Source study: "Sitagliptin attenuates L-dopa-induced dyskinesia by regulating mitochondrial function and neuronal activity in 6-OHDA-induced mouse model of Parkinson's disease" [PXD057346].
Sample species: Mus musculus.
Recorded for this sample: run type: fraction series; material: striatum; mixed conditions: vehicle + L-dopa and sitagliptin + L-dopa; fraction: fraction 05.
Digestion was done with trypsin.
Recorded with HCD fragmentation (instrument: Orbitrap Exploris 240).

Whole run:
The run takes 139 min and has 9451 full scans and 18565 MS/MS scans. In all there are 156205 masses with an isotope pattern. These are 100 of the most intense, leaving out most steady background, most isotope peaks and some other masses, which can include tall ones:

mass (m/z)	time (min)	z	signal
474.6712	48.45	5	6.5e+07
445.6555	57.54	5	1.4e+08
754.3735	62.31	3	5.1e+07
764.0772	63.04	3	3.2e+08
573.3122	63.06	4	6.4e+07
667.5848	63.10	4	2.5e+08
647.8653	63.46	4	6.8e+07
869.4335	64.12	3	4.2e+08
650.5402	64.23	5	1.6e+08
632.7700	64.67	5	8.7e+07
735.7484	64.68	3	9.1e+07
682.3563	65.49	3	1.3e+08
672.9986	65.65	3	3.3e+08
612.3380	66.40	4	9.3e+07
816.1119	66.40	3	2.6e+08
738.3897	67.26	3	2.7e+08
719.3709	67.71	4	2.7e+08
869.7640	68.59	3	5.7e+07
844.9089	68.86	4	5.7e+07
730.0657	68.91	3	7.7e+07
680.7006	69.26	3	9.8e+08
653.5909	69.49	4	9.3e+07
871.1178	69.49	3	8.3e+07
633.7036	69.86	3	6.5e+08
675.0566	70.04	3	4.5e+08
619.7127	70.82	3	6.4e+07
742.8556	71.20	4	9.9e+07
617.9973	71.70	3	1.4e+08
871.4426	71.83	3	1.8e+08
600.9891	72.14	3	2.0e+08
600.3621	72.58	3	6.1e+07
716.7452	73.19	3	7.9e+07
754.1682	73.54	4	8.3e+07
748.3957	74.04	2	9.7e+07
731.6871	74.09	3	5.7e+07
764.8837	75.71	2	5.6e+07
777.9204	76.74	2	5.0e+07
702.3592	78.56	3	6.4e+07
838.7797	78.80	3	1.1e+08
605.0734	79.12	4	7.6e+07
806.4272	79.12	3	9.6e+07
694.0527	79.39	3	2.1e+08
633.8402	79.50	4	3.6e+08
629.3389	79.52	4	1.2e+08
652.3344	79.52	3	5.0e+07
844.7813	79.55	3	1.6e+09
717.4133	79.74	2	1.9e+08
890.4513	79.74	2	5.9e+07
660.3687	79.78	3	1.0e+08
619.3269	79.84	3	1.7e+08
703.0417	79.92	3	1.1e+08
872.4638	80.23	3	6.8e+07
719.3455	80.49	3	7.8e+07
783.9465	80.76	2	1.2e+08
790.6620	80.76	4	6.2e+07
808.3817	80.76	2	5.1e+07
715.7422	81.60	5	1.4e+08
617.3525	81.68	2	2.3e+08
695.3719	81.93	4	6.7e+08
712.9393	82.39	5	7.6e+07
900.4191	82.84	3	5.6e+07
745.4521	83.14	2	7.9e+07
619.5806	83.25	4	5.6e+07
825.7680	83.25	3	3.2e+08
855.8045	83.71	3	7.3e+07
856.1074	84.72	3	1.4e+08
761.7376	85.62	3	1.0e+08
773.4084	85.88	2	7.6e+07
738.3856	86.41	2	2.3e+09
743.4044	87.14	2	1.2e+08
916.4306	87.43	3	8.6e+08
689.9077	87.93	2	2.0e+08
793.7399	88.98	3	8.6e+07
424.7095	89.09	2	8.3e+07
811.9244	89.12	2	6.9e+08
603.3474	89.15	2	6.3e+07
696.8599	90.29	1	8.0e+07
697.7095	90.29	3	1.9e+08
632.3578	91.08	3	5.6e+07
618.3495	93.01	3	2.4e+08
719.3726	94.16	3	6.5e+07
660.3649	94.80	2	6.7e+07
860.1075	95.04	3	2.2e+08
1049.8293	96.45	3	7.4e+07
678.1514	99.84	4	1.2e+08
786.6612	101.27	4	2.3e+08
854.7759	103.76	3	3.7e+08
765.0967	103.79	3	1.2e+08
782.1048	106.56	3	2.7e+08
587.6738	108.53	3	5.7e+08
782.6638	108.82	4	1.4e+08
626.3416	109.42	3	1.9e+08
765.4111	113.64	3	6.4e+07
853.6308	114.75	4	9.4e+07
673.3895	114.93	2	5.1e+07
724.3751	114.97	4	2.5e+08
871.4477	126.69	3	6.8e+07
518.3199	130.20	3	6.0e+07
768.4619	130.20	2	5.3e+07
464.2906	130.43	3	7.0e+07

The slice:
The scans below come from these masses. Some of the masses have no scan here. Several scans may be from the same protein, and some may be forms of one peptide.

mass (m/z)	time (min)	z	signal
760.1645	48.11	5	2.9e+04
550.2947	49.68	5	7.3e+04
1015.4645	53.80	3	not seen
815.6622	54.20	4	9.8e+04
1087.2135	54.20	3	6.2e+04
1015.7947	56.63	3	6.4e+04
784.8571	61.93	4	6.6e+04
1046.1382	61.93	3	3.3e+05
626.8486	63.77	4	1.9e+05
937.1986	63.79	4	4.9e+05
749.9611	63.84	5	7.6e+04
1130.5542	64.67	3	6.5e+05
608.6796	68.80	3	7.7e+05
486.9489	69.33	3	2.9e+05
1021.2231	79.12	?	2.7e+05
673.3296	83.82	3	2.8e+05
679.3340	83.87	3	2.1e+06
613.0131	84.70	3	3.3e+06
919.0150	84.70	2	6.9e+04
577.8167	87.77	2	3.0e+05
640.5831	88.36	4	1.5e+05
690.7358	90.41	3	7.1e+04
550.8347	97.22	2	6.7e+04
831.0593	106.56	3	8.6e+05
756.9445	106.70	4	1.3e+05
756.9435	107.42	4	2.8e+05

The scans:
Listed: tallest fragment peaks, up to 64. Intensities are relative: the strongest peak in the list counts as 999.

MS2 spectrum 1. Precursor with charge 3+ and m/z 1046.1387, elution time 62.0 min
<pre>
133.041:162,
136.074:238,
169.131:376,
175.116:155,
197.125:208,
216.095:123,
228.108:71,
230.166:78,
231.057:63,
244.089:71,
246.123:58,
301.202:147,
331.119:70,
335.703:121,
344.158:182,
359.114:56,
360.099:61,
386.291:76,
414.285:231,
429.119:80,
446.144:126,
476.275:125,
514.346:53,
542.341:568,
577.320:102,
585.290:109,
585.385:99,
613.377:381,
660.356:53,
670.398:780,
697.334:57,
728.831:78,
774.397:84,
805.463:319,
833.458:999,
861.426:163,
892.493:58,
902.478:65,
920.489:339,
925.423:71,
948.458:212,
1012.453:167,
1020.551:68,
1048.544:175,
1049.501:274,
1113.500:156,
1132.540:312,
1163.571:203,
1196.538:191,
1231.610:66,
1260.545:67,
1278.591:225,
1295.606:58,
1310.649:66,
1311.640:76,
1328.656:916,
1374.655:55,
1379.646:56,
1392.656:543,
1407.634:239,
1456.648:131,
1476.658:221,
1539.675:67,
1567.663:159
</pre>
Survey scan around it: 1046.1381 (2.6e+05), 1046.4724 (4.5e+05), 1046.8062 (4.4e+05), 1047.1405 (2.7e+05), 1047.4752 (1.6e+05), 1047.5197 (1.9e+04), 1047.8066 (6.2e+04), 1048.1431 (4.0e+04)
Best candidate: (tmt)-AIQAGYSQDDEC(cam)IPVM(ox)TSSNM(ox)TSTIR
Confidence in the match: 0.99
What each peak is:
| m/z | ion |
|---|---|
| 133.041 | imm(C(cam)) |
| 136.074 | imm(Y) |
| 169.131 | internal PV-CO |
| 175.116 | y1+ |
| 197.125 | internal PV |
| 216.095 | internal SQ |
| 230.166 | whole tag |
| 231.057 | internal DD |
| 244.089 | internal QD |
| 301.202 | b1+ |
| 331.119 | internal SQD |
| 344.158 | internal PVM(ox) |
| 359.114 | internal QDD |
| 360.099 | internal DDE |
| 386.291 | a2+ |
| 414.285 | b2+ |
| 446.144 | internal SQDD |
| 476.275 | y4+ |
| 514.346 | a3+ |
| 542.341 | b3+ |
| 577.320 | y5+ |
| 585.385 | a4+ |
| 613.377 | b4+ |
| 660.356 | y6-CH4SO+ |
| 670.398 | b5+ |
| 728.831 | y13++ |
| 774.397 | y7-CH4SO+ |
| 805.463 | a6+ |
| 833.458 | b6+ |
| 861.426 | y8-CH4SO+ |
| 892.493 | a7+ |
| 902.478 | b7-H2O+ |
| 920.489 | b7+ |
| 925.423 | y8+ |
| 948.458 | y9-CH4SO+ |
| 1012.453 | y9+ |
| 1020.551 | a8+ |
| 1048.544 | b8+ |
| 1049.501 | y10-CH4SO+ |
| 1113.500 | y10+ |
| 1163.571 | b9+ |
| 1196.538 | y11-CH4SO+ |
| 1260.545 | y11+ |
| 1278.591 | b10+ |
| 1295.606 | y12-CH4SO+ |
| 1379.646 | a11+ |
| 1392.656 | y13-CH4SO+ |
| 1407.634 | b11+ |
| 1456.648 | y13+ |
| 1539.675 | a12+ |
| 1567.663 | b12+ |

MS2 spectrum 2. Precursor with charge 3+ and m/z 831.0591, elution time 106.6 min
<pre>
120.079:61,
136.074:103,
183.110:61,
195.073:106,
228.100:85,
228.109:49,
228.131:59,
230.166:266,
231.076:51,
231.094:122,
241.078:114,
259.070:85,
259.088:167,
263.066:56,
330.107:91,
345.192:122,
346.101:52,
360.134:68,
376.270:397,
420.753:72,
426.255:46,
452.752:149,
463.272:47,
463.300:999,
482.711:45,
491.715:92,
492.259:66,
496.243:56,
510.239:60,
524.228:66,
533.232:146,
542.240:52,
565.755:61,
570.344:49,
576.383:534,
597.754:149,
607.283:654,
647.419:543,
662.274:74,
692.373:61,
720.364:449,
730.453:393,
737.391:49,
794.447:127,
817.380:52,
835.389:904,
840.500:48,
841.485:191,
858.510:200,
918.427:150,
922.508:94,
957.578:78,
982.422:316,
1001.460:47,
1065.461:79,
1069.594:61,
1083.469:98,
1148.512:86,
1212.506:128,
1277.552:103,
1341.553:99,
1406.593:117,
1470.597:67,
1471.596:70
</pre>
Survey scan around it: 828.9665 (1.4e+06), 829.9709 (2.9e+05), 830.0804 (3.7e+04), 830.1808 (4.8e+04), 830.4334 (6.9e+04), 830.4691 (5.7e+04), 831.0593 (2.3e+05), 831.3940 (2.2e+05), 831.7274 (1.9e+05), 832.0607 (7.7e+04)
Best candidate: (tmt)-DFDLDM(ox)TEEEVQM(ox)ALSK(tmt)
Confidence in the match: 0.99
What each peak is:
| m/z | ion |
|---|---|
| 120.079 | imm(F) |
| 228.131 | internal VQ |
| 230.166 | whole tag |
| 231.094 | internal TE |
| 241.078 | internal EE-H2O |
| 259.088 | internal EE |
| 263.066 | internal DM(ox) |
| 345.192 | b1+ |
| 360.134 | internal TEE |
| 376.270 | y1+ |
| 452.752 | y6-H2O++ |
| 463.300 | y2+ |
| 492.259 | b2+ |
| 576.383 | y3+ |
| 607.283 | b3+ |
| 647.419 | y4+ |
| 692.373 | a4+ |
| 720.364 | b4+ |
| 730.453 | y5-CH4SO+ |
| 794.447 | y5+ |
| 817.380 | b5-H2O+ |
| 835.389 | b5+ |
| 858.510 | y6-CH4SO+ |
| 918.427 | b6-CH4SO+ |
| 922.508 | y6+ |
| 957.578 | y7-CH4SO+ |
| 982.422 | b6+ |
| 1065.461 | b7-H2O+ |
| 1083.469 | b7+ |
| 1148.512 | b8-CH4SO+ |
| 1212.506 | b8+ |
| 1277.552 | b9-CH4SO+ |
| 1341.553 | b9+ |
| 1406.593 | b10-CH4SO+ |
| 1470.597 | b10+ |
| 1471.596 | b10+ iso1 |

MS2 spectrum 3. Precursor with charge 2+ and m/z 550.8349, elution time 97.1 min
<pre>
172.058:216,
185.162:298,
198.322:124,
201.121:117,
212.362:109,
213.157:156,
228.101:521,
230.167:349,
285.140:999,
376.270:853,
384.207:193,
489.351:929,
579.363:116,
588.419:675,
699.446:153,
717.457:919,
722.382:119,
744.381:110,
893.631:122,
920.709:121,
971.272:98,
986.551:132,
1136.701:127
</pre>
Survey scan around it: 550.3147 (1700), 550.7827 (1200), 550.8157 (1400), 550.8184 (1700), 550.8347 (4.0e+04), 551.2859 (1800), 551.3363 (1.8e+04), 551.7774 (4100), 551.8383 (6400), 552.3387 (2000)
Best candidate: (ac)-ELVEVIK(tmt)
Confidence in the match: 0.60
Could also be: (ac)-ELVEVLK(tmt) (prob. 0.35)
What each peak is (top candidate):
| m/z | ion |
|---|---|
| 172.058 | b1+ |
| 185.162 | internal LV-CO |
| 213.157 | internal LV |
| 230.167 | whole tag |
| 285.140 | b2+ |
| 376.270 | y1+ |
| 384.207 | b3+ |
| 489.351 | y2+ |
| 588.419 | y3+ |
| 699.446 | y4-H2O+ |
| 717.457 | y4+ |

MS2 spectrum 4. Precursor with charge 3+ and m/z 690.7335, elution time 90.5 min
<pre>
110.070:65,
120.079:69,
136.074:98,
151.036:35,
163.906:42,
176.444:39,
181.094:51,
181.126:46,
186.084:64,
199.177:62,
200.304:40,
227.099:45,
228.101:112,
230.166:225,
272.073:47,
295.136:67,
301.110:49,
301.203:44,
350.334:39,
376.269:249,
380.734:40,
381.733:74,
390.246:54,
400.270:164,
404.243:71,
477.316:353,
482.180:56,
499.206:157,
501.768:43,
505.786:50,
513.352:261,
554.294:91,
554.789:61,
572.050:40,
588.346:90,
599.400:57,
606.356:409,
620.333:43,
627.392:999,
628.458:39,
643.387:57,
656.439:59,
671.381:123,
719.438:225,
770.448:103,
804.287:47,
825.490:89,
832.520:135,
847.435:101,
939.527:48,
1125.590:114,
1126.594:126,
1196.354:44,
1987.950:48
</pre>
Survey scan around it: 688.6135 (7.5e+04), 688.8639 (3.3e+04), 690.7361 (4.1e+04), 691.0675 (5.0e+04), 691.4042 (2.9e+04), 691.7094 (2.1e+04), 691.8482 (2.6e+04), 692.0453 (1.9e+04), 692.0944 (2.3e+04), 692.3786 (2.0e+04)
Best candidate: (tmt)-AVLNPTNADILIETK(tmt)
Confidence in the match: 0.99
What each peak is:
| m/z | ion |
|---|---|
| 186.084 | internal NA |
| 230.166 | whole tag |
| 301.110 | internal NAD |
| 301.203 | b1+ |
| 376.269 | y1+ |
| 400.270 | b2+ |
| 477.316 | y2+ |
| 499.206 | internal PTNAD |
| 513.352 | b3+ |
| 588.346 | y3-H2O+ |
| 599.400 | a4+ |
| 606.356 | y3+ |
| 627.392 | b4+ |
| 719.438 | y4+ |
| 825.490 | b6+ |
| 832.520 | y5+ |
| 939.527 | b7+ |
| 1125.590 | b9+ |
| 1126.594 | b9+ iso1 |

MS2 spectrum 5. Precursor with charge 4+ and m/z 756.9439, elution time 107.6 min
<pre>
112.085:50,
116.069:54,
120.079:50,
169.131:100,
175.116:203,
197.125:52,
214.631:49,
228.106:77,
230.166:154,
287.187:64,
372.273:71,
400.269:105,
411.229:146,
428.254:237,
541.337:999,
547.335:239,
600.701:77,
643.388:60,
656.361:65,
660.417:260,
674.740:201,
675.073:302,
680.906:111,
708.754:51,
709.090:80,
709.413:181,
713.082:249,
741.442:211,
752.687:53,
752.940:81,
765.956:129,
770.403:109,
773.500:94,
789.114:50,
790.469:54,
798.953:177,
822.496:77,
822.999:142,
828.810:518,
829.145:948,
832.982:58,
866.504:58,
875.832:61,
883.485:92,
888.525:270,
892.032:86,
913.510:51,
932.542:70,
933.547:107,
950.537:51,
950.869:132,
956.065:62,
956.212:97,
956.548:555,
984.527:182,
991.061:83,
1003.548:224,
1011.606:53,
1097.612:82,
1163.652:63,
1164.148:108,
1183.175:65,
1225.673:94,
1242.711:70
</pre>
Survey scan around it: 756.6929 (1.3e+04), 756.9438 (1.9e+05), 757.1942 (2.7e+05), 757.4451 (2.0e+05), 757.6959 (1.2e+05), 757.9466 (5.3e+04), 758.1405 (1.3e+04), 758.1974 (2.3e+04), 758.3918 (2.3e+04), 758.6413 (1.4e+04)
Best candidate: (tmt)-GLFIIDDK(tmt)GILRQITINDLPVGR
Confidence in the match: 0.99
What each peak is:
| m/z | ion |
|---|---|
| 112.085 | imm(R-NH3) |
| 120.079 | imm(F) |
| 169.131 | internal PV-CO |
| 175.116 | y1+ |
| 197.125 | internal PV |
| 214.631 | y4++ |
| 230.166 | whole tag |
| 287.187 | b1+ |
| 372.273 | a2+ |
| 400.269 | b2+ |
| 411.229 | y4-NH3+ |
| 428.254 | y4+ |
| 541.337 | y5+ |
| 547.335 | b3+ |
| 600.701 | b12+++ |
| 643.388 | b13+++ |
| 656.361 | y6+ |
| 660.417 | b4+ |
| 674.740 | y16+++ |
| 675.073 | y16+++ iso1 |
| 680.906 | b8++ |
| 709.413 | b9++ |
| 713.082 | y17+++ |
| 752.687 | prec-NH3++++ |
| 752.940 | prec-NH3++++ iso1 |
| 765.956 | b10++ |
| 770.403 | y7+ |
| 773.500 | b5+ |
| 789.114 | y19+++ |
| 790.469 | b17+++ |
| 822.496 | b11++ |
| 822.999 | b11++ iso1 |
| 828.810 | b18+++ |
| 829.145 | b18+++ iso1 |
| 832.982 | y15++ |
| 866.504 | b19+++ |
| 875.832 | y21+++ |
| 883.485 | y8+ |
| 888.525 | b6+ |
| 892.032 | b12-NH3++ |
| 956.065 | b13-NH3++ |
| 984.527 | y9+ |
| 1003.548 | b7+ |
| 1011.606 | y16++ |
| 1097.612 | y10+ |
| 1183.175 | y19++ |
| 1225.673 | y11+ |
| 1242.711 | b18++ |

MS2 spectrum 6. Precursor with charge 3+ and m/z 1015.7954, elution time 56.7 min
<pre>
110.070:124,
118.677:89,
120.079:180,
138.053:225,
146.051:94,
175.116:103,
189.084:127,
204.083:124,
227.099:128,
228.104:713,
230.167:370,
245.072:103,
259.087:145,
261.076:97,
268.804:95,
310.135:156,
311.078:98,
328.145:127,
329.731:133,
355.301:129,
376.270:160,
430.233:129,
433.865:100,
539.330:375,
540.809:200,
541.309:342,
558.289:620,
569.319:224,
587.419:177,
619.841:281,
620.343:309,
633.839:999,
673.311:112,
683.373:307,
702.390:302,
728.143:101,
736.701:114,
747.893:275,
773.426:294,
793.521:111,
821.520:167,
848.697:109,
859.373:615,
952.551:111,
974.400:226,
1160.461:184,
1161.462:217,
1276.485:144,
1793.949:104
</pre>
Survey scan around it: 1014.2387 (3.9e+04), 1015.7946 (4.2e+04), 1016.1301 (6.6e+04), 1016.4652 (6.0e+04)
Best candidate: (tmt)-K(tmt)AYMQGEVEFEDGEN(deam)GEDGAASPR
Confidence in the match: 0.90
What each peak is:
| m/z | ion |
|---|---|
| 120.079 | imm(F) |
| 175.116 | y1+ |
| 230.167 | whole tag |
| 329.731 | b2++ |
| 430.233 | y4+ |
| 540.809 | b5++ |
| 558.289 | y6+ |
| 569.319 | b6++ |
| 587.419 | b1+ |
| 633.839 | b7++ |
| 673.311 | y7+ |
| 683.373 | b8++ |
| 747.893 | b9++ |
| 793.521 | a3+ |
| 821.520 | b3+ |
| 859.373 | y9+ |
| 952.551 | b4+ |
| 974.400 | y10+ |
| 1160.461 | y12+ |
| 1161.462 | y12+ iso1 |

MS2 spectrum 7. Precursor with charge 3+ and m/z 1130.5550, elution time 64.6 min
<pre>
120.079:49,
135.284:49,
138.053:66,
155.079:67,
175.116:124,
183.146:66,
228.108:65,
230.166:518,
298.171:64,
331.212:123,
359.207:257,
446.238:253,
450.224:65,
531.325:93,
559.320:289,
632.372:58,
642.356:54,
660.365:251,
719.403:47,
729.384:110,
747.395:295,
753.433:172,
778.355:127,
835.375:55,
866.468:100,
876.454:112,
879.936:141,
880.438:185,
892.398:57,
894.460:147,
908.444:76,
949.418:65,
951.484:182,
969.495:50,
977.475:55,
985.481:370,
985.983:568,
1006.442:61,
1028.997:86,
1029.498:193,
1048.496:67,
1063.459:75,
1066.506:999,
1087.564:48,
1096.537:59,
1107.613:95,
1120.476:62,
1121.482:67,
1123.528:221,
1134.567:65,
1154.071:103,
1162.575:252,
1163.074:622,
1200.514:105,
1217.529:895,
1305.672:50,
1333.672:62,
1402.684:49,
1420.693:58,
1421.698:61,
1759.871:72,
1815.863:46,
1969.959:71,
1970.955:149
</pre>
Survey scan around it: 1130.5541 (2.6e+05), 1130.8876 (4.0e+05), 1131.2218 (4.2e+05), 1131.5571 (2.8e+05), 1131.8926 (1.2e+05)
Best candidate: (tmt)-ESLTSFGN(deam)GPLSPGGPSK(tmt)PGGGGGGPGSSSTSR
Confidence in the match: 0.99
What each peak is:
| m/z | ion |
|---|---|
| 120.079 | imm(F) |
| 155.079 | internal GP |
| 175.116 | y1+ |
| 230.166 | whole tag |
| 298.171 | internal PLS |
| 331.212 | a1+ |
| 359.207 | b1+ |
| 446.238 | b2+ |
| 450.224 | y4+ |
| 531.325 | a3+ |
| 559.320 | b3+ |
| 632.372 | a4+ |
| 642.356 | b4-H2O+ |
| 660.365 | b4+ |
| 719.403 | a5+ |
| 729.384 | b5-H2O+ |
| 747.395 | b5+ |
| 753.433 | internal PGGPSK(tmt) |
| 778.355 | y8+ |
| 835.375 | y9+ |
| 866.468 | a6+ |
| 876.454 | b6-H2O+ |
| 879.936 | y18++ |
| 880.438 | y18++ iso1 |
| 892.398 | y10+ |
| 894.460 | b6+ |
| 908.444 | y19++ |
| 949.418 | y11+ |
| 951.484 | b7+ |
| 985.481 | y21++ |
| 985.983 | y21++ iso1 |
| 1006.442 | y12+ |
| 1028.997 | y22++ |
| 1029.498 | y22++ iso1 |
| 1048.496 | b8-H2O+ |
| 1063.459 | y13+ |
| 1066.506 | b8+ |
| 1120.476 | y14+ |
| 1121.482 | y14+ iso1 |
| 1123.528 | b9+ |
| 1154.071 | y25-NH3++ |
| 1162.575 | y25++ |
| 1163.074 | y25++ iso1 |
| 1200.514 | y15-NH3+ |
| 1217.529 | y15+ |
| 1305.672 | a11+ |
| 1333.672 | b11+ |
| 1402.684 | b12-H2O+ |
| 1420.693 | b12+ |
| 1421.698 | b12+ iso1 |
| 1815.863 | b17+ |
| 1969.959 | y21+ |
| 1970.955 | y21+ iso1 |

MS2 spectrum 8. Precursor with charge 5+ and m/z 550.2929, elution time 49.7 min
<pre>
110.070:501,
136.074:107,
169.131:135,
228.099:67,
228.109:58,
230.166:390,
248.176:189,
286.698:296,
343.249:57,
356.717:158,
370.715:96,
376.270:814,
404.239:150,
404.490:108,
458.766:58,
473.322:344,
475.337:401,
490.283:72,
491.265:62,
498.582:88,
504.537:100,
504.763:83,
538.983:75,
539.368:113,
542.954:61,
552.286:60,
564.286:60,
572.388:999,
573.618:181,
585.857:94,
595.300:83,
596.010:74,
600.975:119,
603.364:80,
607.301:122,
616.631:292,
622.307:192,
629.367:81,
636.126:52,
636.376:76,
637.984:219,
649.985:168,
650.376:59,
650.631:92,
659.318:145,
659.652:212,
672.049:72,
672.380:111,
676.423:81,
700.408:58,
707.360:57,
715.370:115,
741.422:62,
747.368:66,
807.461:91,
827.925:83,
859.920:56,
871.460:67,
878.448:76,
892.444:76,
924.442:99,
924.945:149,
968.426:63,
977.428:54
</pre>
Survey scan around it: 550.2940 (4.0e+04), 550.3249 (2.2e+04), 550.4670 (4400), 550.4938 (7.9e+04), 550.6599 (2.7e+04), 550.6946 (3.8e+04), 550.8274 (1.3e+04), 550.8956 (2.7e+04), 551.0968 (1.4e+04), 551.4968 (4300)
Best candidate: (tmt)-LM(ox)LHMHVDRDPQEQVTPVK(tmt)
Confidence in the match: 0.99
What each peak is:
| m/z | ion |
|---|---|
| 110.070 | imm(H) |
| 230.166 | whole tag |
| 286.698 | y3++ |
| 343.249 | b1+ |
| 370.715 | b4++ |
| 376.270 | y1+ |
| 475.337 | y2+ |
| 490.283 | b2+ |
| 498.582 | b10+++ |
| 504.763 | b6++ |
| 539.368 | b3-CH4SO+ |
| 572.388 | y3+ |
| 573.618 | b12+++ |
| 603.364 | b3+ |
| 616.631 | b13+++ |
| 659.318 | b14+++ |
| 659.652 | b14+++ iso1 |
| 676.423 | b4-CH4SO+ |
| 747.368 | b10++ |
| 807.461 | b5-CH4SO+ |
| 859.920 | b12++ |
| 871.460 | b5+ |
| 924.442 | b13++ |
| 924.945 | b13++ iso1 |

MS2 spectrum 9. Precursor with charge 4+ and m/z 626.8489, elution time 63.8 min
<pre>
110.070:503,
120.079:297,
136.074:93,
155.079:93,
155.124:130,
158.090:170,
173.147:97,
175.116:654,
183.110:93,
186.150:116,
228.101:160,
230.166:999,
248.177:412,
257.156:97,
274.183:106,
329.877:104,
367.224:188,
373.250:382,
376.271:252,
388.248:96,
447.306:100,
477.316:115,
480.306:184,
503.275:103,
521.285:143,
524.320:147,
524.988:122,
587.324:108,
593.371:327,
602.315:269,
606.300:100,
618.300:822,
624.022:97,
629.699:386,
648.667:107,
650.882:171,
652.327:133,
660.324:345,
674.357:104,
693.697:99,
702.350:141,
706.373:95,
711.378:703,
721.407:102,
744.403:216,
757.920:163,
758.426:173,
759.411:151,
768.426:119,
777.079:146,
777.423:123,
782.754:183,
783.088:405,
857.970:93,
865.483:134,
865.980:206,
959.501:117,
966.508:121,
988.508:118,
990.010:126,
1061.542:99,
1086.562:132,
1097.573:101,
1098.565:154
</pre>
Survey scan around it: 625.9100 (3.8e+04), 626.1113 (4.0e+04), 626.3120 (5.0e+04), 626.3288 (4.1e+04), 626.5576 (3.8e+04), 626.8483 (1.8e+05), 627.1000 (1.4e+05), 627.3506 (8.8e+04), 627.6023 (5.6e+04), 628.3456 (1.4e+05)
Best candidate: (tmt)-WSDNK(tmt)DDILK(tmt)GGDVVR
Confidence in the match: 0.99
What each peak is:
| m/z | ion |
|---|---|
| 158.090 | y1-NH3+ |
| 175.116 | y1+ |
| 230.166 | whole tag |
| 257.156 | y2-NH3+ |
| 274.183 | y2+ |
| 373.250 | y3+ |
| 388.248 | a1+ |
| 503.275 | b2+ |
| 587.324 | internal DNK(tmt) |
| 593.371 | y9++ |
| 602.315 | y6+ |
| 618.300 | b3+ |
| 629.699 | y13+++ |
| 650.882 | y10++ |
| 660.324 | b7++ |
| 674.357 | internal SDNK(tmt) |
| 702.350 | internal DNK(tmt)D |
| 711.378 | b13+++ |
| 744.403 | b14+++ |
| 777.423 | b15+++ |

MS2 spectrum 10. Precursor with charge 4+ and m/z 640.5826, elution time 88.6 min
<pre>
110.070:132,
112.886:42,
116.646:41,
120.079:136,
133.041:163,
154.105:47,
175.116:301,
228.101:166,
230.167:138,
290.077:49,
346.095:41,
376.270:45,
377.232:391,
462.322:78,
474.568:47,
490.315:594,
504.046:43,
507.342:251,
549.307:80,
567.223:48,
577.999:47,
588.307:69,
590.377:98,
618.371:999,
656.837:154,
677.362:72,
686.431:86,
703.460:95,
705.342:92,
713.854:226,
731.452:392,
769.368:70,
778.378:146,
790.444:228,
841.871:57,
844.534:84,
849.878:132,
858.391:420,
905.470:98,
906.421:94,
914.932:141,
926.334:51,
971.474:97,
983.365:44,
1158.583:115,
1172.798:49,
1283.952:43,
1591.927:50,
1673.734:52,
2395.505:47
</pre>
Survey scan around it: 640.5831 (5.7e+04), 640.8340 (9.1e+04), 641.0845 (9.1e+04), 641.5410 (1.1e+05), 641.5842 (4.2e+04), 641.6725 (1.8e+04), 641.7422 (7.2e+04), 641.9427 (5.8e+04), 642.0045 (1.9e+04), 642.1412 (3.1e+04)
Best candidate: (tmt)-FLQLLC(cam)ENHNRDLQNFLR
Confidence in the match: 0.99
What each peak is:
| m/z | ion |
|---|---|
| 110.070 | imm(H) |
| 120.079 | imm(F) |
| 133.041 | imm(C(cam)) |
| 175.116 | y1+ |
| 230.167 | whole tag |
| 290.077 | internal C(cam)E |
| 377.232 | b1+ |
| 462.322 | a2+ |
| 490.315 | b2+ |
| 549.307 | y4+ |
| 588.307 | y9++ |
| 590.377 | a3+ |
| 618.371 | b3+ |
| 656.837 | y10++ |
| 677.362 | y5+ |
| 703.460 | a4+ |
| 705.342 | y11-NH3++ |
| 713.854 | y11++ |
| 731.452 | b4+ |
| 769.368 | y12-H2O++ |
| 778.378 | y12++ |
| 790.444 | y6+ |
| 844.534 | b5+ |
| 849.878 | y13-NH3++ |
| 858.391 | y13++ |
| 905.470 | y7+ |
| 906.421 | y14-NH3++ |
| 914.932 | y14++ |
| 971.474 | y15++ |
| 1158.583 | y9-NH3+ |

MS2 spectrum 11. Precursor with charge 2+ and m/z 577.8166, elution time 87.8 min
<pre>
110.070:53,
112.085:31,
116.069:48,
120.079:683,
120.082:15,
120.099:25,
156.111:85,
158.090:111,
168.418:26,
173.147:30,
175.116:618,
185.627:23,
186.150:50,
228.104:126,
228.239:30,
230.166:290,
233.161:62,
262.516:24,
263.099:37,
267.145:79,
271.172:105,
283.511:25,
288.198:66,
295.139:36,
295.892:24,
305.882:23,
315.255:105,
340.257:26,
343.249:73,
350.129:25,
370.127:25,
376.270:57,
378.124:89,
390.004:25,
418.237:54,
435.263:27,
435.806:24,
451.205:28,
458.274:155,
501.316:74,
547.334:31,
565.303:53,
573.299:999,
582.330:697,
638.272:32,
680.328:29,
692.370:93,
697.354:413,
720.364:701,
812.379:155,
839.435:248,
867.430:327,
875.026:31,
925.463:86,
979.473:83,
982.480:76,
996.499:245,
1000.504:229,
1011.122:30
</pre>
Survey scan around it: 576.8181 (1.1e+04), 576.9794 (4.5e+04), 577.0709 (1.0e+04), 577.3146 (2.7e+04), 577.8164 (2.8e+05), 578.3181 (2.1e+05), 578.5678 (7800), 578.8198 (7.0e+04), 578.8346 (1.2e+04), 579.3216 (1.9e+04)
Best candidate: (tmt)-IN(deam)DFFLR
Confidence in the match: 0.99
What each peak is:
| m/z | ion |
|---|---|
| 112.085 | imm(R-NH3) |
| 120.079 | imm(F) |
| 158.090 | y1-NH3+ |
| 175.116 | y1+ |
| 230.166 | whole tag |
| 263.099 | internal DF |
| 267.145 | internal FF-CO |
| 271.172 | y2-NH3+ |
| 288.198 | y2+ |
| 295.139 | internal FF |
| 315.255 | a1+ |
| 343.249 | b1+ |
| 378.124 | internal N(deam)DF |
| 418.237 | y3-NH3+ |
| 435.263 | y3+ |
| 458.274 | b2+ |
| 565.303 | y4-NH3+ |
| 573.299 | b3+ |
| 582.330 | y4+ |
| 680.328 | y5-NH3+ |
| 692.370 | a4+ |
| 697.354 | y5+ |
| 720.364 | b4+ |
| 812.379 | y6+ |
| 839.435 | a5+ |
| 867.430 | b5+ |

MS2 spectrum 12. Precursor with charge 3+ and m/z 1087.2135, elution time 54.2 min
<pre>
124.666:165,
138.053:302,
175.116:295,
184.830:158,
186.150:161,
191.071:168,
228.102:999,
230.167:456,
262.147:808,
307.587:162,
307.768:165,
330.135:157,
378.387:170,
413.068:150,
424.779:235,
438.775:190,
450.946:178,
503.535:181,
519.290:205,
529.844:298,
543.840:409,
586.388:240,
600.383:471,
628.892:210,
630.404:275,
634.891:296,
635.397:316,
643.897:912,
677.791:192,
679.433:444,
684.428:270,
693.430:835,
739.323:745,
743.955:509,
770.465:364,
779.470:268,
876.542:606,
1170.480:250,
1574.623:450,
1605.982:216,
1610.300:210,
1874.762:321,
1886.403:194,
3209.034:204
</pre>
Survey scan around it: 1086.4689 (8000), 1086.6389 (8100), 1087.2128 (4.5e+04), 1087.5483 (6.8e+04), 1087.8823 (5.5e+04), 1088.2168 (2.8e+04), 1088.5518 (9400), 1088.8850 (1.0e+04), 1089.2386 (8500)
Best candidate: (tmt)-TTSK(tmt)PLISVTAQSSTESTQDAYQDSR
Confidence in the match: 0.90
What each peak is:
| m/z | ion |
|---|---|
| 175.116 | y1+ |
| 230.167 | whole tag |
| 262.147 | y2+ |
| 438.775 | b4++ |
| 519.290 | b3+ |
| 543.840 | b6++ |
| 600.383 | b7++ |
| 634.891 | b8-H2O++ |
| 635.397 | b8-H2O++ iso1 |
| 643.897 | b8++ |
| 684.428 | b9-H2O++ |
| 693.430 | b9++ |
| 739.323 | y6+ |
| 743.955 | b10++ |
| 770.465 | b11-H2O++ |
| 779.470 | b11++ |
| 876.542 | b4+ |
| 1170.480 | y10+ |
| 1574.623 | y14+ |
| 1874.762 | y17+ |

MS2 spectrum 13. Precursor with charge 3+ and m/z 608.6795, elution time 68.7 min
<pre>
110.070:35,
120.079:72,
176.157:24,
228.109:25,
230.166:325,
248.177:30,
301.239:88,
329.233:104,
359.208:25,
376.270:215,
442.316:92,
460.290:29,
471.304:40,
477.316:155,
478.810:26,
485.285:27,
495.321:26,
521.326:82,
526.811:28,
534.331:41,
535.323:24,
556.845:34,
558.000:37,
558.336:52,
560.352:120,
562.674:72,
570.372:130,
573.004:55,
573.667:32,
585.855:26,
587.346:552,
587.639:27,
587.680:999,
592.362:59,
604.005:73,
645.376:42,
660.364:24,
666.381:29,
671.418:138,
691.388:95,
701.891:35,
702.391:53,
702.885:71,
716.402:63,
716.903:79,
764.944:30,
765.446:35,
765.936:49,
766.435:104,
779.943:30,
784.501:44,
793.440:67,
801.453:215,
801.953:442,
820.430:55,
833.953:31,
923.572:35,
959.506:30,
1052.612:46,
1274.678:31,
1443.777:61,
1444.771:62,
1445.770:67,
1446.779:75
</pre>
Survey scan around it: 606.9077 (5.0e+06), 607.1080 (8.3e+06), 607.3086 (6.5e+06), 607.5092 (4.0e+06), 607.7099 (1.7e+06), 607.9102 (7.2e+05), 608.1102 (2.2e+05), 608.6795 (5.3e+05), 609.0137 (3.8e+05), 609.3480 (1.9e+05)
Best candidate: (tmt)-VLQTLREMM(ox)TK(tmt)
Confidence in the match: 0.50
Could also be: (tmt)-VLQTLREM(ox)MTK(tmt) (prob. 0.50)
What each peak is (top candidate):
| m/z | ion |
|---|---|
| 230.166 | whole tag |
| 301.239 | a1+ |
| 329.233 | b1+ |
| 376.270 | y1+ |
| 442.316 | b2+ |
| 460.290 | y2-NH3+ |
| 477.316 | y2+ |
| 526.811 | b7-NH3++ |
| 535.323 | b7++ |
| 560.352 | y3-CH4SO+ |
| 570.372 | b3+ |
| 587.346 | prec-CH4SO+++ |
| 587.680 | prec-CH4SO+++ iso1 |
| 671.418 | b4+ |
| 691.388 | y4-CH4SO+ |
| 784.501 | b5+ |
| 820.430 | y5-CH4SO+ |
| 923.572 | b6-NH3+ |
| 1052.612 | b7-NH3+ |

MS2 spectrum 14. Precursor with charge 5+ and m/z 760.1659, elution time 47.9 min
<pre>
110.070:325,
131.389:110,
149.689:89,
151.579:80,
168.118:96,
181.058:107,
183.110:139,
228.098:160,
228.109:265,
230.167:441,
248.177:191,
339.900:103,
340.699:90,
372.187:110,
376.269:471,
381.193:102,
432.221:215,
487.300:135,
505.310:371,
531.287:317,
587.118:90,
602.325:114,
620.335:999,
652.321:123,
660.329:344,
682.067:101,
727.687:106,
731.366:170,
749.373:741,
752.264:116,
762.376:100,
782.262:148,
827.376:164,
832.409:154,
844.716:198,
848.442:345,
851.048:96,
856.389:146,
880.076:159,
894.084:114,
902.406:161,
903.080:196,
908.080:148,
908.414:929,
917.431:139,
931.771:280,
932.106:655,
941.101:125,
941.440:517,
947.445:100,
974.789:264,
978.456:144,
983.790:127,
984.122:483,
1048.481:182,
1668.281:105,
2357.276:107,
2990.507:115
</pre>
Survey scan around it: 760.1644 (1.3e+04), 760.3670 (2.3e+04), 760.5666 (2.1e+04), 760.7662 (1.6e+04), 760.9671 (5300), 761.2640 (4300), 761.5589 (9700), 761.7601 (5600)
Best candidate: (tmt)-SDVETATDSDTESRGLREYHSVGVQVEDEK(tmt)
Confidence in the match: 0.90
What each peak is:
| m/z | ion |
|---|---|
| 110.070 | imm(H) |
| 230.167 | whole tag |
| 376.269 | y1+ |
| 432.221 | b2+ |
| 487.300 | y2-H2O+ |
| 505.310 | y2+ |
| 531.287 | b3+ |
| 602.325 | y3-H2O+ |
| 620.335 | y3+ |
| 660.329 | b4+ |
| 731.366 | y4-H2O+ |
| 749.373 | y4+ |
| 832.409 | b6+ |
| 848.442 | y5+ |
| 908.080 | b23+++ |
| 941.101 | b24+++ |
| 983.790 | b25+++ |
| 1048.481 | b8+ |

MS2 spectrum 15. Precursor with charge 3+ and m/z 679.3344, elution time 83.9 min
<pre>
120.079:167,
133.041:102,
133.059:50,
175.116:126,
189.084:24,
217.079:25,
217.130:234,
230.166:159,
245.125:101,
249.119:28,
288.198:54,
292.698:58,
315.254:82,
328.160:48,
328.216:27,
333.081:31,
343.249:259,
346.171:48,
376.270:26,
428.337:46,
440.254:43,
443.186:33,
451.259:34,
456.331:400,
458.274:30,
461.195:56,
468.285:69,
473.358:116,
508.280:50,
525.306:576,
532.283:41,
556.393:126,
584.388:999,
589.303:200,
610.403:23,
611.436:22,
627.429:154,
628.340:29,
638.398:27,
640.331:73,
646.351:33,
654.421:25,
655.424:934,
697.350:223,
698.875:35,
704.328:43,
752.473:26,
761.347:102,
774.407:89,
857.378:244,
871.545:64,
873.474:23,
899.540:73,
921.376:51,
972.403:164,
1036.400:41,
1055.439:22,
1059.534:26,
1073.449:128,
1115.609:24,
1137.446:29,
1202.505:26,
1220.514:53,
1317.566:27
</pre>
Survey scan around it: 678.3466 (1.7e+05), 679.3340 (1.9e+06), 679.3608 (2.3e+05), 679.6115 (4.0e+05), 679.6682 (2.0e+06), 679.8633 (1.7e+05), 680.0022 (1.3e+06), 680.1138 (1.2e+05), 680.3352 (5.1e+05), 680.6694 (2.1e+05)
Best candidate: (tmt)-LLQAPFTDC(cam)GDGPM(ox)LR
Confidence in the match: 0.99
What each peak is:
| m/z | ion |
|---|---|
| 120.079 | imm(F) |
| 133.041 | imm(C(cam)) |
| 175.116 | y1+ |
| 189.084 | internal TD-CO |
| 217.079 | internal TD |
| 217.130 | internal PF-CO |
| 230.166 | whole tag |
| 245.125 | internal PF |
| 249.119 | internal FT |
| 288.198 | y2+ |
| 315.254 | a1+ |
| 328.160 | internal PFT-H2O |
| 333.081 | internal DC(cam)G |
| 343.249 | b1+ |
| 346.171 | internal PFT |
| 428.337 | a2+ |
| 456.331 | b2+ |
| 461.195 | y8++ |
| 468.285 | y4-CH4SO+ |
| 525.306 | y5-CH4SO+ |
| 532.283 | y4+ |
| 556.393 | a3+ |
| 584.388 | b3+ |
| 589.303 | y5+ |
| 627.429 | a4+ |
| 638.398 | b4-NH3+ |
| 640.331 | y6-CH4SO+ |
| 655.424 | b4+ |
| 697.350 | y7-CH4SO+ |
| 704.328 | y6+ |
| 752.473 | b5+ |
| 761.347 | y7+ |
| 857.378 | y8-CH4SO+ |
| 871.545 | a6+ |
| 899.540 | b6+ |
| 921.376 | y8+ |
| 972.403 | y9-CH4SO+ |
| 1036.400 | y9+ |
| 1073.449 | y10-CH4SO+ |
| 1115.609 | b8+ |
| 1137.446 | y10+ |
| 1220.514 | y11-CH4SO+ |
| 1317.566 | y12-CH4SO+ |
Probable second peptide in the scan: (tmt)-LDSTQVGEFLGDNDK(tmt)FNK(tmt) (4+), giving y1+ 376.270, b2+ 458.274, b4+ 646.351, b5+ 774.407, b6+ 873.474, b8+ 1059.534

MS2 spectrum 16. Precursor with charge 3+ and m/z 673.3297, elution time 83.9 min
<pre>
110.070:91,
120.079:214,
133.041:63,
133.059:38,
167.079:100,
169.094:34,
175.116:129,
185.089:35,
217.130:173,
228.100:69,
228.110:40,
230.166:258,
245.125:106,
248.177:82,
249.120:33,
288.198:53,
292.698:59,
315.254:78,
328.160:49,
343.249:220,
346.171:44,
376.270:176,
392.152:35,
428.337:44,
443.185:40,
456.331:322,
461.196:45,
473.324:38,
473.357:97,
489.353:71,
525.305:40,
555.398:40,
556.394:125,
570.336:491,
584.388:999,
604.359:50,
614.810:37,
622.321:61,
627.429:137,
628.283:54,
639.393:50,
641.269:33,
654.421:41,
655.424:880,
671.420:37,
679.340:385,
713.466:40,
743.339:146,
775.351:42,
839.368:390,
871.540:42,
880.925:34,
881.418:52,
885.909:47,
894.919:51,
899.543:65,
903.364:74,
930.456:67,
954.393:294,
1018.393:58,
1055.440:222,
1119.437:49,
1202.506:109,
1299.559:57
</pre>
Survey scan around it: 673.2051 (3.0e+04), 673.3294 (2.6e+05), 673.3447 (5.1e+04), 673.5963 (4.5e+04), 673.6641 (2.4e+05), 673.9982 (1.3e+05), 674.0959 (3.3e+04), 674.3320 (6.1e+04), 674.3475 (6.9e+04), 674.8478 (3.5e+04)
Against scan 15, this peptide measures about 18.01 Da lighter. The peaks in common include scan 15's b1+, b2+, b3+, b4+, b6+, y1+ and y2+. Shifted by that mass: that scan's y7+ to 743.339, y8+ to 903.364, y9+ to 1018.393, y10+ to 1119.437.
Best candidate: (tmt)-LLQAPFTDC(cam)GD(-h2o)GPM(ox)LR
Confidence in the match: 0.80
Could also be: something unlisted (prob. 0.20)
What each peak is:
| m/z | ion |
|---|---|
| 120.079 | imm(F) |
| 133.041 | imm(C(cam)) |
| 169.094 | internal AP |
| 175.116 | y1+ |
| 217.130 | internal PF-CO |
| 230.166 | whole tag |
| 245.125 | internal PF |
| 249.120 | internal FT |
| 288.198 | y2+ |
| 315.254 | a1+ |
| 328.160 | internal PFT-H2O |
| 343.249 | b1+ |
| 346.171 | internal PFT |
| 428.337 | a2+ |
| 443.185 | y8-H2O++ |
| 456.331 | b2+ |
| 461.196 | internal PFTD |
| 525.305 | y5-CH4SO+ |
| 556.394 | a3+ |
| 584.388 | b3+ |
| 622.321 | y6-CH4SO+ |
| 627.429 | a4+ |
| 655.424 | b4+ |
| 679.340 | y7-CH4SO+ |
| 743.339 | y7+ |
| 839.368 | y8-CH4SO+ |
| 899.543 | b6+ |
| 903.364 | y8+ |
| 954.393 | y9-CH4SO+ |
| 1018.393 | y9+ |
| 1055.440 | y10-CH4SO+ |
| 1119.437 | y10+ |
| 1202.506 | y11-CH4SO+ |
| 1299.559 | y12-CH4SO+ |

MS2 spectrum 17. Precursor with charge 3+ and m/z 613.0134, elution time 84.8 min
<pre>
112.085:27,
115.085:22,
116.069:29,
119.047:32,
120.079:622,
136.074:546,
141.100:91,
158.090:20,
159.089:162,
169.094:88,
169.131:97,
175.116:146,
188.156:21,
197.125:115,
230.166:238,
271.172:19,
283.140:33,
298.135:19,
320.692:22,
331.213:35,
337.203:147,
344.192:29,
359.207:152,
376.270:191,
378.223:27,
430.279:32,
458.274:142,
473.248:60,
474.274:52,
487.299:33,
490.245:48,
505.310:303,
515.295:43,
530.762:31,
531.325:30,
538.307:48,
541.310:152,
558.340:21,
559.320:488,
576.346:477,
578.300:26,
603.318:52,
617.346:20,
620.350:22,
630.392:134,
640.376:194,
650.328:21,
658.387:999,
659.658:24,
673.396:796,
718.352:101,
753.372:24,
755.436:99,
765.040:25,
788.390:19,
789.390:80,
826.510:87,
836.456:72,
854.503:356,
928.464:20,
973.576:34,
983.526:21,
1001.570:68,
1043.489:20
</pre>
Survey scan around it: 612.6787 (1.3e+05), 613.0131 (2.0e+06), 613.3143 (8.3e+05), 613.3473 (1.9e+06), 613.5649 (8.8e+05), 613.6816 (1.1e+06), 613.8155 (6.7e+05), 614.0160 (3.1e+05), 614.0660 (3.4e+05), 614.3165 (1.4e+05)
Best candidate: (tmt)-EVTVPVFYPAEK(tmt)
Confidence in the match: 0.99
What each peak is:
| m/z | ion |
|---|---|
| 120.079 | imm(F) |
| 136.074 | imm(Y) |
| 141.100 | internal PA-CO |
| 169.094 | internal PA |
| 169.131 | internal VP-CO |
| 197.125 | internal VP |
| 230.166 | whole tag |
| 298.135 | internal PAE |
| 331.213 | a1+ |
| 337.203 | y4++ |
| 344.192 | internal PVF |
| 359.207 | b1+ |
| 376.270 | y1+ |
| 430.279 | a2+ |
| 458.274 | b2+ |
| 487.299 | y2-H2O+ |
| 505.310 | y2+ |
| 531.325 | a3+ |
| 541.310 | b3-H2O+ |
| 558.340 | y3-H2O+ |
| 559.320 | b3+ |
| 576.346 | y3+ |
| 630.392 | a4+ |
| 640.376 | b4-H2O+ |
| 658.387 | b4+ |
| 673.396 | y4+ |
| 755.436 | b5+ |
| 826.510 | a6+ |
| 836.456 | y5+ |
| 854.503 | b6+ |
| 973.576 | a7+ |
| 983.526 | y6+ |
| 1001.570 | b7+ |
Probable second peptide in the scan: (tmt)-EMIDK(tmt)WEDRWEWLR (4+), giving y1+ 175.116, y3+ 474.274, b2+ 490.245, y4+ 603.318, b4+ 718.352, y5+ 789.390

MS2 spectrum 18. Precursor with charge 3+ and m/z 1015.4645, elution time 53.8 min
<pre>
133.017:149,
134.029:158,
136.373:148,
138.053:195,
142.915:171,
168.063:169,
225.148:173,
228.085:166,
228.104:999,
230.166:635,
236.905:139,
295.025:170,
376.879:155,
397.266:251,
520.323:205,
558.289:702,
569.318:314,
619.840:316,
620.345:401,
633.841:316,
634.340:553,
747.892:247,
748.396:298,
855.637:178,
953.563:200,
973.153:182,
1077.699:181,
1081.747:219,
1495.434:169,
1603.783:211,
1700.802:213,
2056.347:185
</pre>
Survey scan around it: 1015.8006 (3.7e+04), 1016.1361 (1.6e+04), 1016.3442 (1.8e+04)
Compared with scan 6, the neutral mass is about 0.99 Da lighter. Recurring here: that scan's b6++, b7++, b9++ and y6+.
Best candidate: (tmt)-K(tmt)AYMQGEVEFEDGENGEDGAASPR
Confidence in the match: 0.60
Could also be: something unlisted (prob. 0.40)
What each peak is:
| m/z | ion |
|---|---|
| 558.289 | y6+ |
| 569.318 | b6++ |
| 633.841 | b7++ |
| 747.892 | b9++ |
| 748.396 | b9++ iso1 |

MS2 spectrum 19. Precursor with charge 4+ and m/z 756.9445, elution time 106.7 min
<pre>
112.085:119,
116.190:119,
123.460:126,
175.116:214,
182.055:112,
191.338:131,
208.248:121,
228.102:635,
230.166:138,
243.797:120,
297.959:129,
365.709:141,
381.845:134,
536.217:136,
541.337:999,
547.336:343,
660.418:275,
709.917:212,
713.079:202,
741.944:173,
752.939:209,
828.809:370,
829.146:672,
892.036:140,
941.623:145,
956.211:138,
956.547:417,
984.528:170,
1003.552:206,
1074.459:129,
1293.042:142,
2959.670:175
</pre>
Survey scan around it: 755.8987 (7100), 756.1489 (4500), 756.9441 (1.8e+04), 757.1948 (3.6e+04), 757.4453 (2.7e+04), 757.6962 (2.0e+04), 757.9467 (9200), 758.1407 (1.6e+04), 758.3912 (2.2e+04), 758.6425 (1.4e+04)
Same precursor as scan 5. Shared peaks include that scan's b3+, b4+, b7+, b18+++, y1+, y5+, y9+ and y17+++.
Best candidate: (tmt)-GLFIIDDK(tmt)GILRQITINDLPVGR
Confidence in the match: 0.90
What each peak is:
| m/z | ion |
|---|---|
| 112.085 | imm(R-NH3) |
| 175.116 | y1+ |
| 230.166 | whole tag |
| 541.337 | y5+ |
| 547.336 | b3+ |
| 660.418 | b4+ |
| 713.079 | y17+++ |
| 828.809 | b18+++ |
| 829.146 | b18+++ iso1 |
| 892.036 | b12-NH3++ |
| 984.528 | y9+ |
| 1003.552 | b7+ |

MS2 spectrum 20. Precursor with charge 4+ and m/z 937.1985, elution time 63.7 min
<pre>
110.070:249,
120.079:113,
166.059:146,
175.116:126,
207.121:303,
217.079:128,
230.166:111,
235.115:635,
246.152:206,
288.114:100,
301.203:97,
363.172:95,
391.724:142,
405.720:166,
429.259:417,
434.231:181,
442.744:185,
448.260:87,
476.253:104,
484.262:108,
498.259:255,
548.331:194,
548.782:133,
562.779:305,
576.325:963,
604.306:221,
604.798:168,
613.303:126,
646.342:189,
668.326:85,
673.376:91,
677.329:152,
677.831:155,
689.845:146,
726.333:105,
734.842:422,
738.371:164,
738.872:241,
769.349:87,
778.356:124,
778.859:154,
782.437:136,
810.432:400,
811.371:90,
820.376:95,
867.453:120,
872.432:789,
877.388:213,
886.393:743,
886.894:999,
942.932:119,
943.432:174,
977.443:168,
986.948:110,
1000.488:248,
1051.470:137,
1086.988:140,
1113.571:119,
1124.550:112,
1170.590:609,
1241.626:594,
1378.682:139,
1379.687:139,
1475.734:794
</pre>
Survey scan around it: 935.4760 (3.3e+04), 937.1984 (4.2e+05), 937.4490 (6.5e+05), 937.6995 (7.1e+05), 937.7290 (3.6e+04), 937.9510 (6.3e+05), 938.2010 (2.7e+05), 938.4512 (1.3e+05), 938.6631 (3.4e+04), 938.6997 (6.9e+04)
Best candidate: (tmt)-AQFPHGQETQDSTDLSEAVPHAGLQPELSAEAR
Confidence in the match: 0.99
What each peak is:
| m/z | ion |
|---|---|
| 110.070 | imm(H) |
| 120.079 | imm(F) |
| 175.116 | y1+ |
| 207.121 | internal PH-CO |
| 217.079 | internal TD |
| 230.166 | whole tag |
| 235.115 | internal PH |
| 246.152 | y2+ |
| 288.114 | internal SEA |
| 301.203 | b1+ |
| 363.172 | internal PHAG |
| 405.720 | b5++ |
| 429.259 | b2+ |
| 434.231 | b6++ |
| 476.253 | internal PHAGL |
| 498.259 | b7++ |
| 548.331 | a3+ |
| 548.782 | y10-NH3++ |
| 562.779 | b8++ |
| 576.325 | b3+ |
| 604.306 | internal PHAGLQ |
| 613.303 | b9++ |
| 646.342 | y6+ |
| 668.326 | b10-H2O++ |
| 673.376 | b4+ |
| 677.329 | b10++ |
| 677.831 | b10++ iso1 |
| 689.845 | y13++ |
| 726.333 | b11-NH3++ |
| 734.842 | b11++ |
| 738.371 | y14++ |
| 738.872 | y14++ iso1 |
| 769.349 | b12-H2O++ |
| 778.356 | b12++ |
| 778.859 | b12++ iso1 |
| 782.437 | a5+ |
| 810.432 | b5+ |
| 867.453 | b6+ |
| 872.432 | y8+ |
| 877.388 | b14-H2O++ |
| 886.393 | b14++ |
| 886.894 | b14++ iso1 |
| 942.932 | b15++ |
| 943.432 | b15++ iso1 |
| 977.443 | b16-H2O++ |
| 1000.488 | y9+ |
| 1113.571 | y10+ |
| 1124.550 | b8+ |
| 1170.590 | y11+ |
| 1241.626 | y12+ |
| 1378.682 | y13+ |
| 1379.687 | y13+ iso1 |
| 1475.734 | y14+ |

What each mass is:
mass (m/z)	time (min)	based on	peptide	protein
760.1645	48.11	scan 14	(tmt)-SDVETATDSDTESRGLREYHSVGVQVEDEK(tmt)	Dlgap2
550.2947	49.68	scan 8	(tmt)-LM(ox)LHMHVDRDPQEQVTPVK(tmt)	Itpr1
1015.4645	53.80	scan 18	(tmt)-K(tmt)AYMQGEVEFEDGENGEDGAASPR (uncertain)	Itpr1, if the peptide is right
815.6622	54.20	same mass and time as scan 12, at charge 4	(tmt)-TTSK(tmt)PLISVTAQSSTESTQDAYQDSR	Dlgap2
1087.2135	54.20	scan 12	(tmt)-TTSK(tmt)PLISVTAQSSTESTQDAYQDSR	Dlgap2
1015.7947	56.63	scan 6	(tmt)-K(tmt)AYMQGEVEFEDGEN(deam)GEDGAASPR	Itpr1
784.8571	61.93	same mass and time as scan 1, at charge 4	(tmt)-AIQAGYSQDDEC(cam)IPVM(ox)TSSNM(ox)TSTIR	Dlgap2
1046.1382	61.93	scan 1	(tmt)-AIQAGYSQDDEC(cam)IPVM(ox)TSSNM(ox)TSTIR	Dlgap2
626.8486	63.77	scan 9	(tmt)-WSDNK(tmt)DDILK(tmt)GGDVVR	Itpr1
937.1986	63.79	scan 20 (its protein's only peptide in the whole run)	(tmt)-AQFPHGQETQDSTDLSEAVPHAGLQPELSAEAR	Ptpdc1 (rests on one peptide)
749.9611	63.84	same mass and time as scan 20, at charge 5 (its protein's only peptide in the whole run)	(tmt)-AQFPHGQETQDSTDLSEAVPHAGLQPELSAEAR	Ptpdc1 (rests on one peptide)
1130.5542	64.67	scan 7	(tmt)-ESLTSFGN(deam)GPLSPGGPSK(tmt)PGGGGGGPGSSSTSR	Itpr1
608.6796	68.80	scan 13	(tmt)-VLQTLREMM(ox)TK(tmt) (site uncertain)	Itpr1
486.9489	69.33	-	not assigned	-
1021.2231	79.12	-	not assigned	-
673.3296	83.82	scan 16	(tmt)-LLQAPFTDC(cam)GD(-h2o)GPM(ox)LR (uncertain)	Itpr1, if the peptide is right
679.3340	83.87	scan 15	(tmt)-LLQAPFTDC(cam)GDGPM(ox)LR	Itpr1
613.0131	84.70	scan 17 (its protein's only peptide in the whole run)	(tmt)-EVTVPVFYPAEK(tmt)	Mcam (rests on one peptide)
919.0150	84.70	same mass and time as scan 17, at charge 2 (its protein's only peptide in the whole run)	(tmt)-EVTVPVFYPAEK(tmt)	Mcam (rests on one peptide)
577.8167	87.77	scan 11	(tmt)-IN(deam)DFFLR	Itpr1
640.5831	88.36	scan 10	(tmt)-FLQLLC(cam)ENHNRDLQNFLR	Itpr1 (or a close relative)
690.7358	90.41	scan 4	(tmt)-AVLNPTNADILIETK(tmt)	Itpr1
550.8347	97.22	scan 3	(ac)-ELVEVIK(tmt) (I or L uncertain)	Itpr1 (or a close relative)
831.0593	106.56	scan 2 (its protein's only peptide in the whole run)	(tmt)-DFDLDM(ox)TEEEVQM(ox)ALSK(tmt)	Bsdc1 (rests on one peptide)
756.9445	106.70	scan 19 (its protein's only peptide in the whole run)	(tmt)-GLFIIDDK(tmt)GILRQITINDLPVGR	Prdx1 (rests on one peptide)
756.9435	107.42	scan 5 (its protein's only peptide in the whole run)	(tmt)-GLFIIDDK(tmt)GILRQITINDLPVGR	Prdx1 (rests on one peptide)

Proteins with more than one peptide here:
- Scans 1, 12 and 14: 3 peptides of Disks large-associated protein 2 (Dlgap2, Q8BJ42). These scans cover residues 578-603, 624-649 and 737-766 of its 1059 residues.
- Scans 3, 4, 6, 7, 8, 9, 10, 11, 13 and 15: 10 peptides of Inositol 1,4,5-trisphosphate-gated calcium channel ITPR1 (Itpr1, P11881). These scans cover residues 226-241, 522-537, 655-669, 784-802, 1674-1684, 1754-1786, 1971-1988, 2119-2149 and 2239-2245 of its 2749 residues. 2 of the peptides could also come from a close relative. Scans 16 and 18 may belong here too.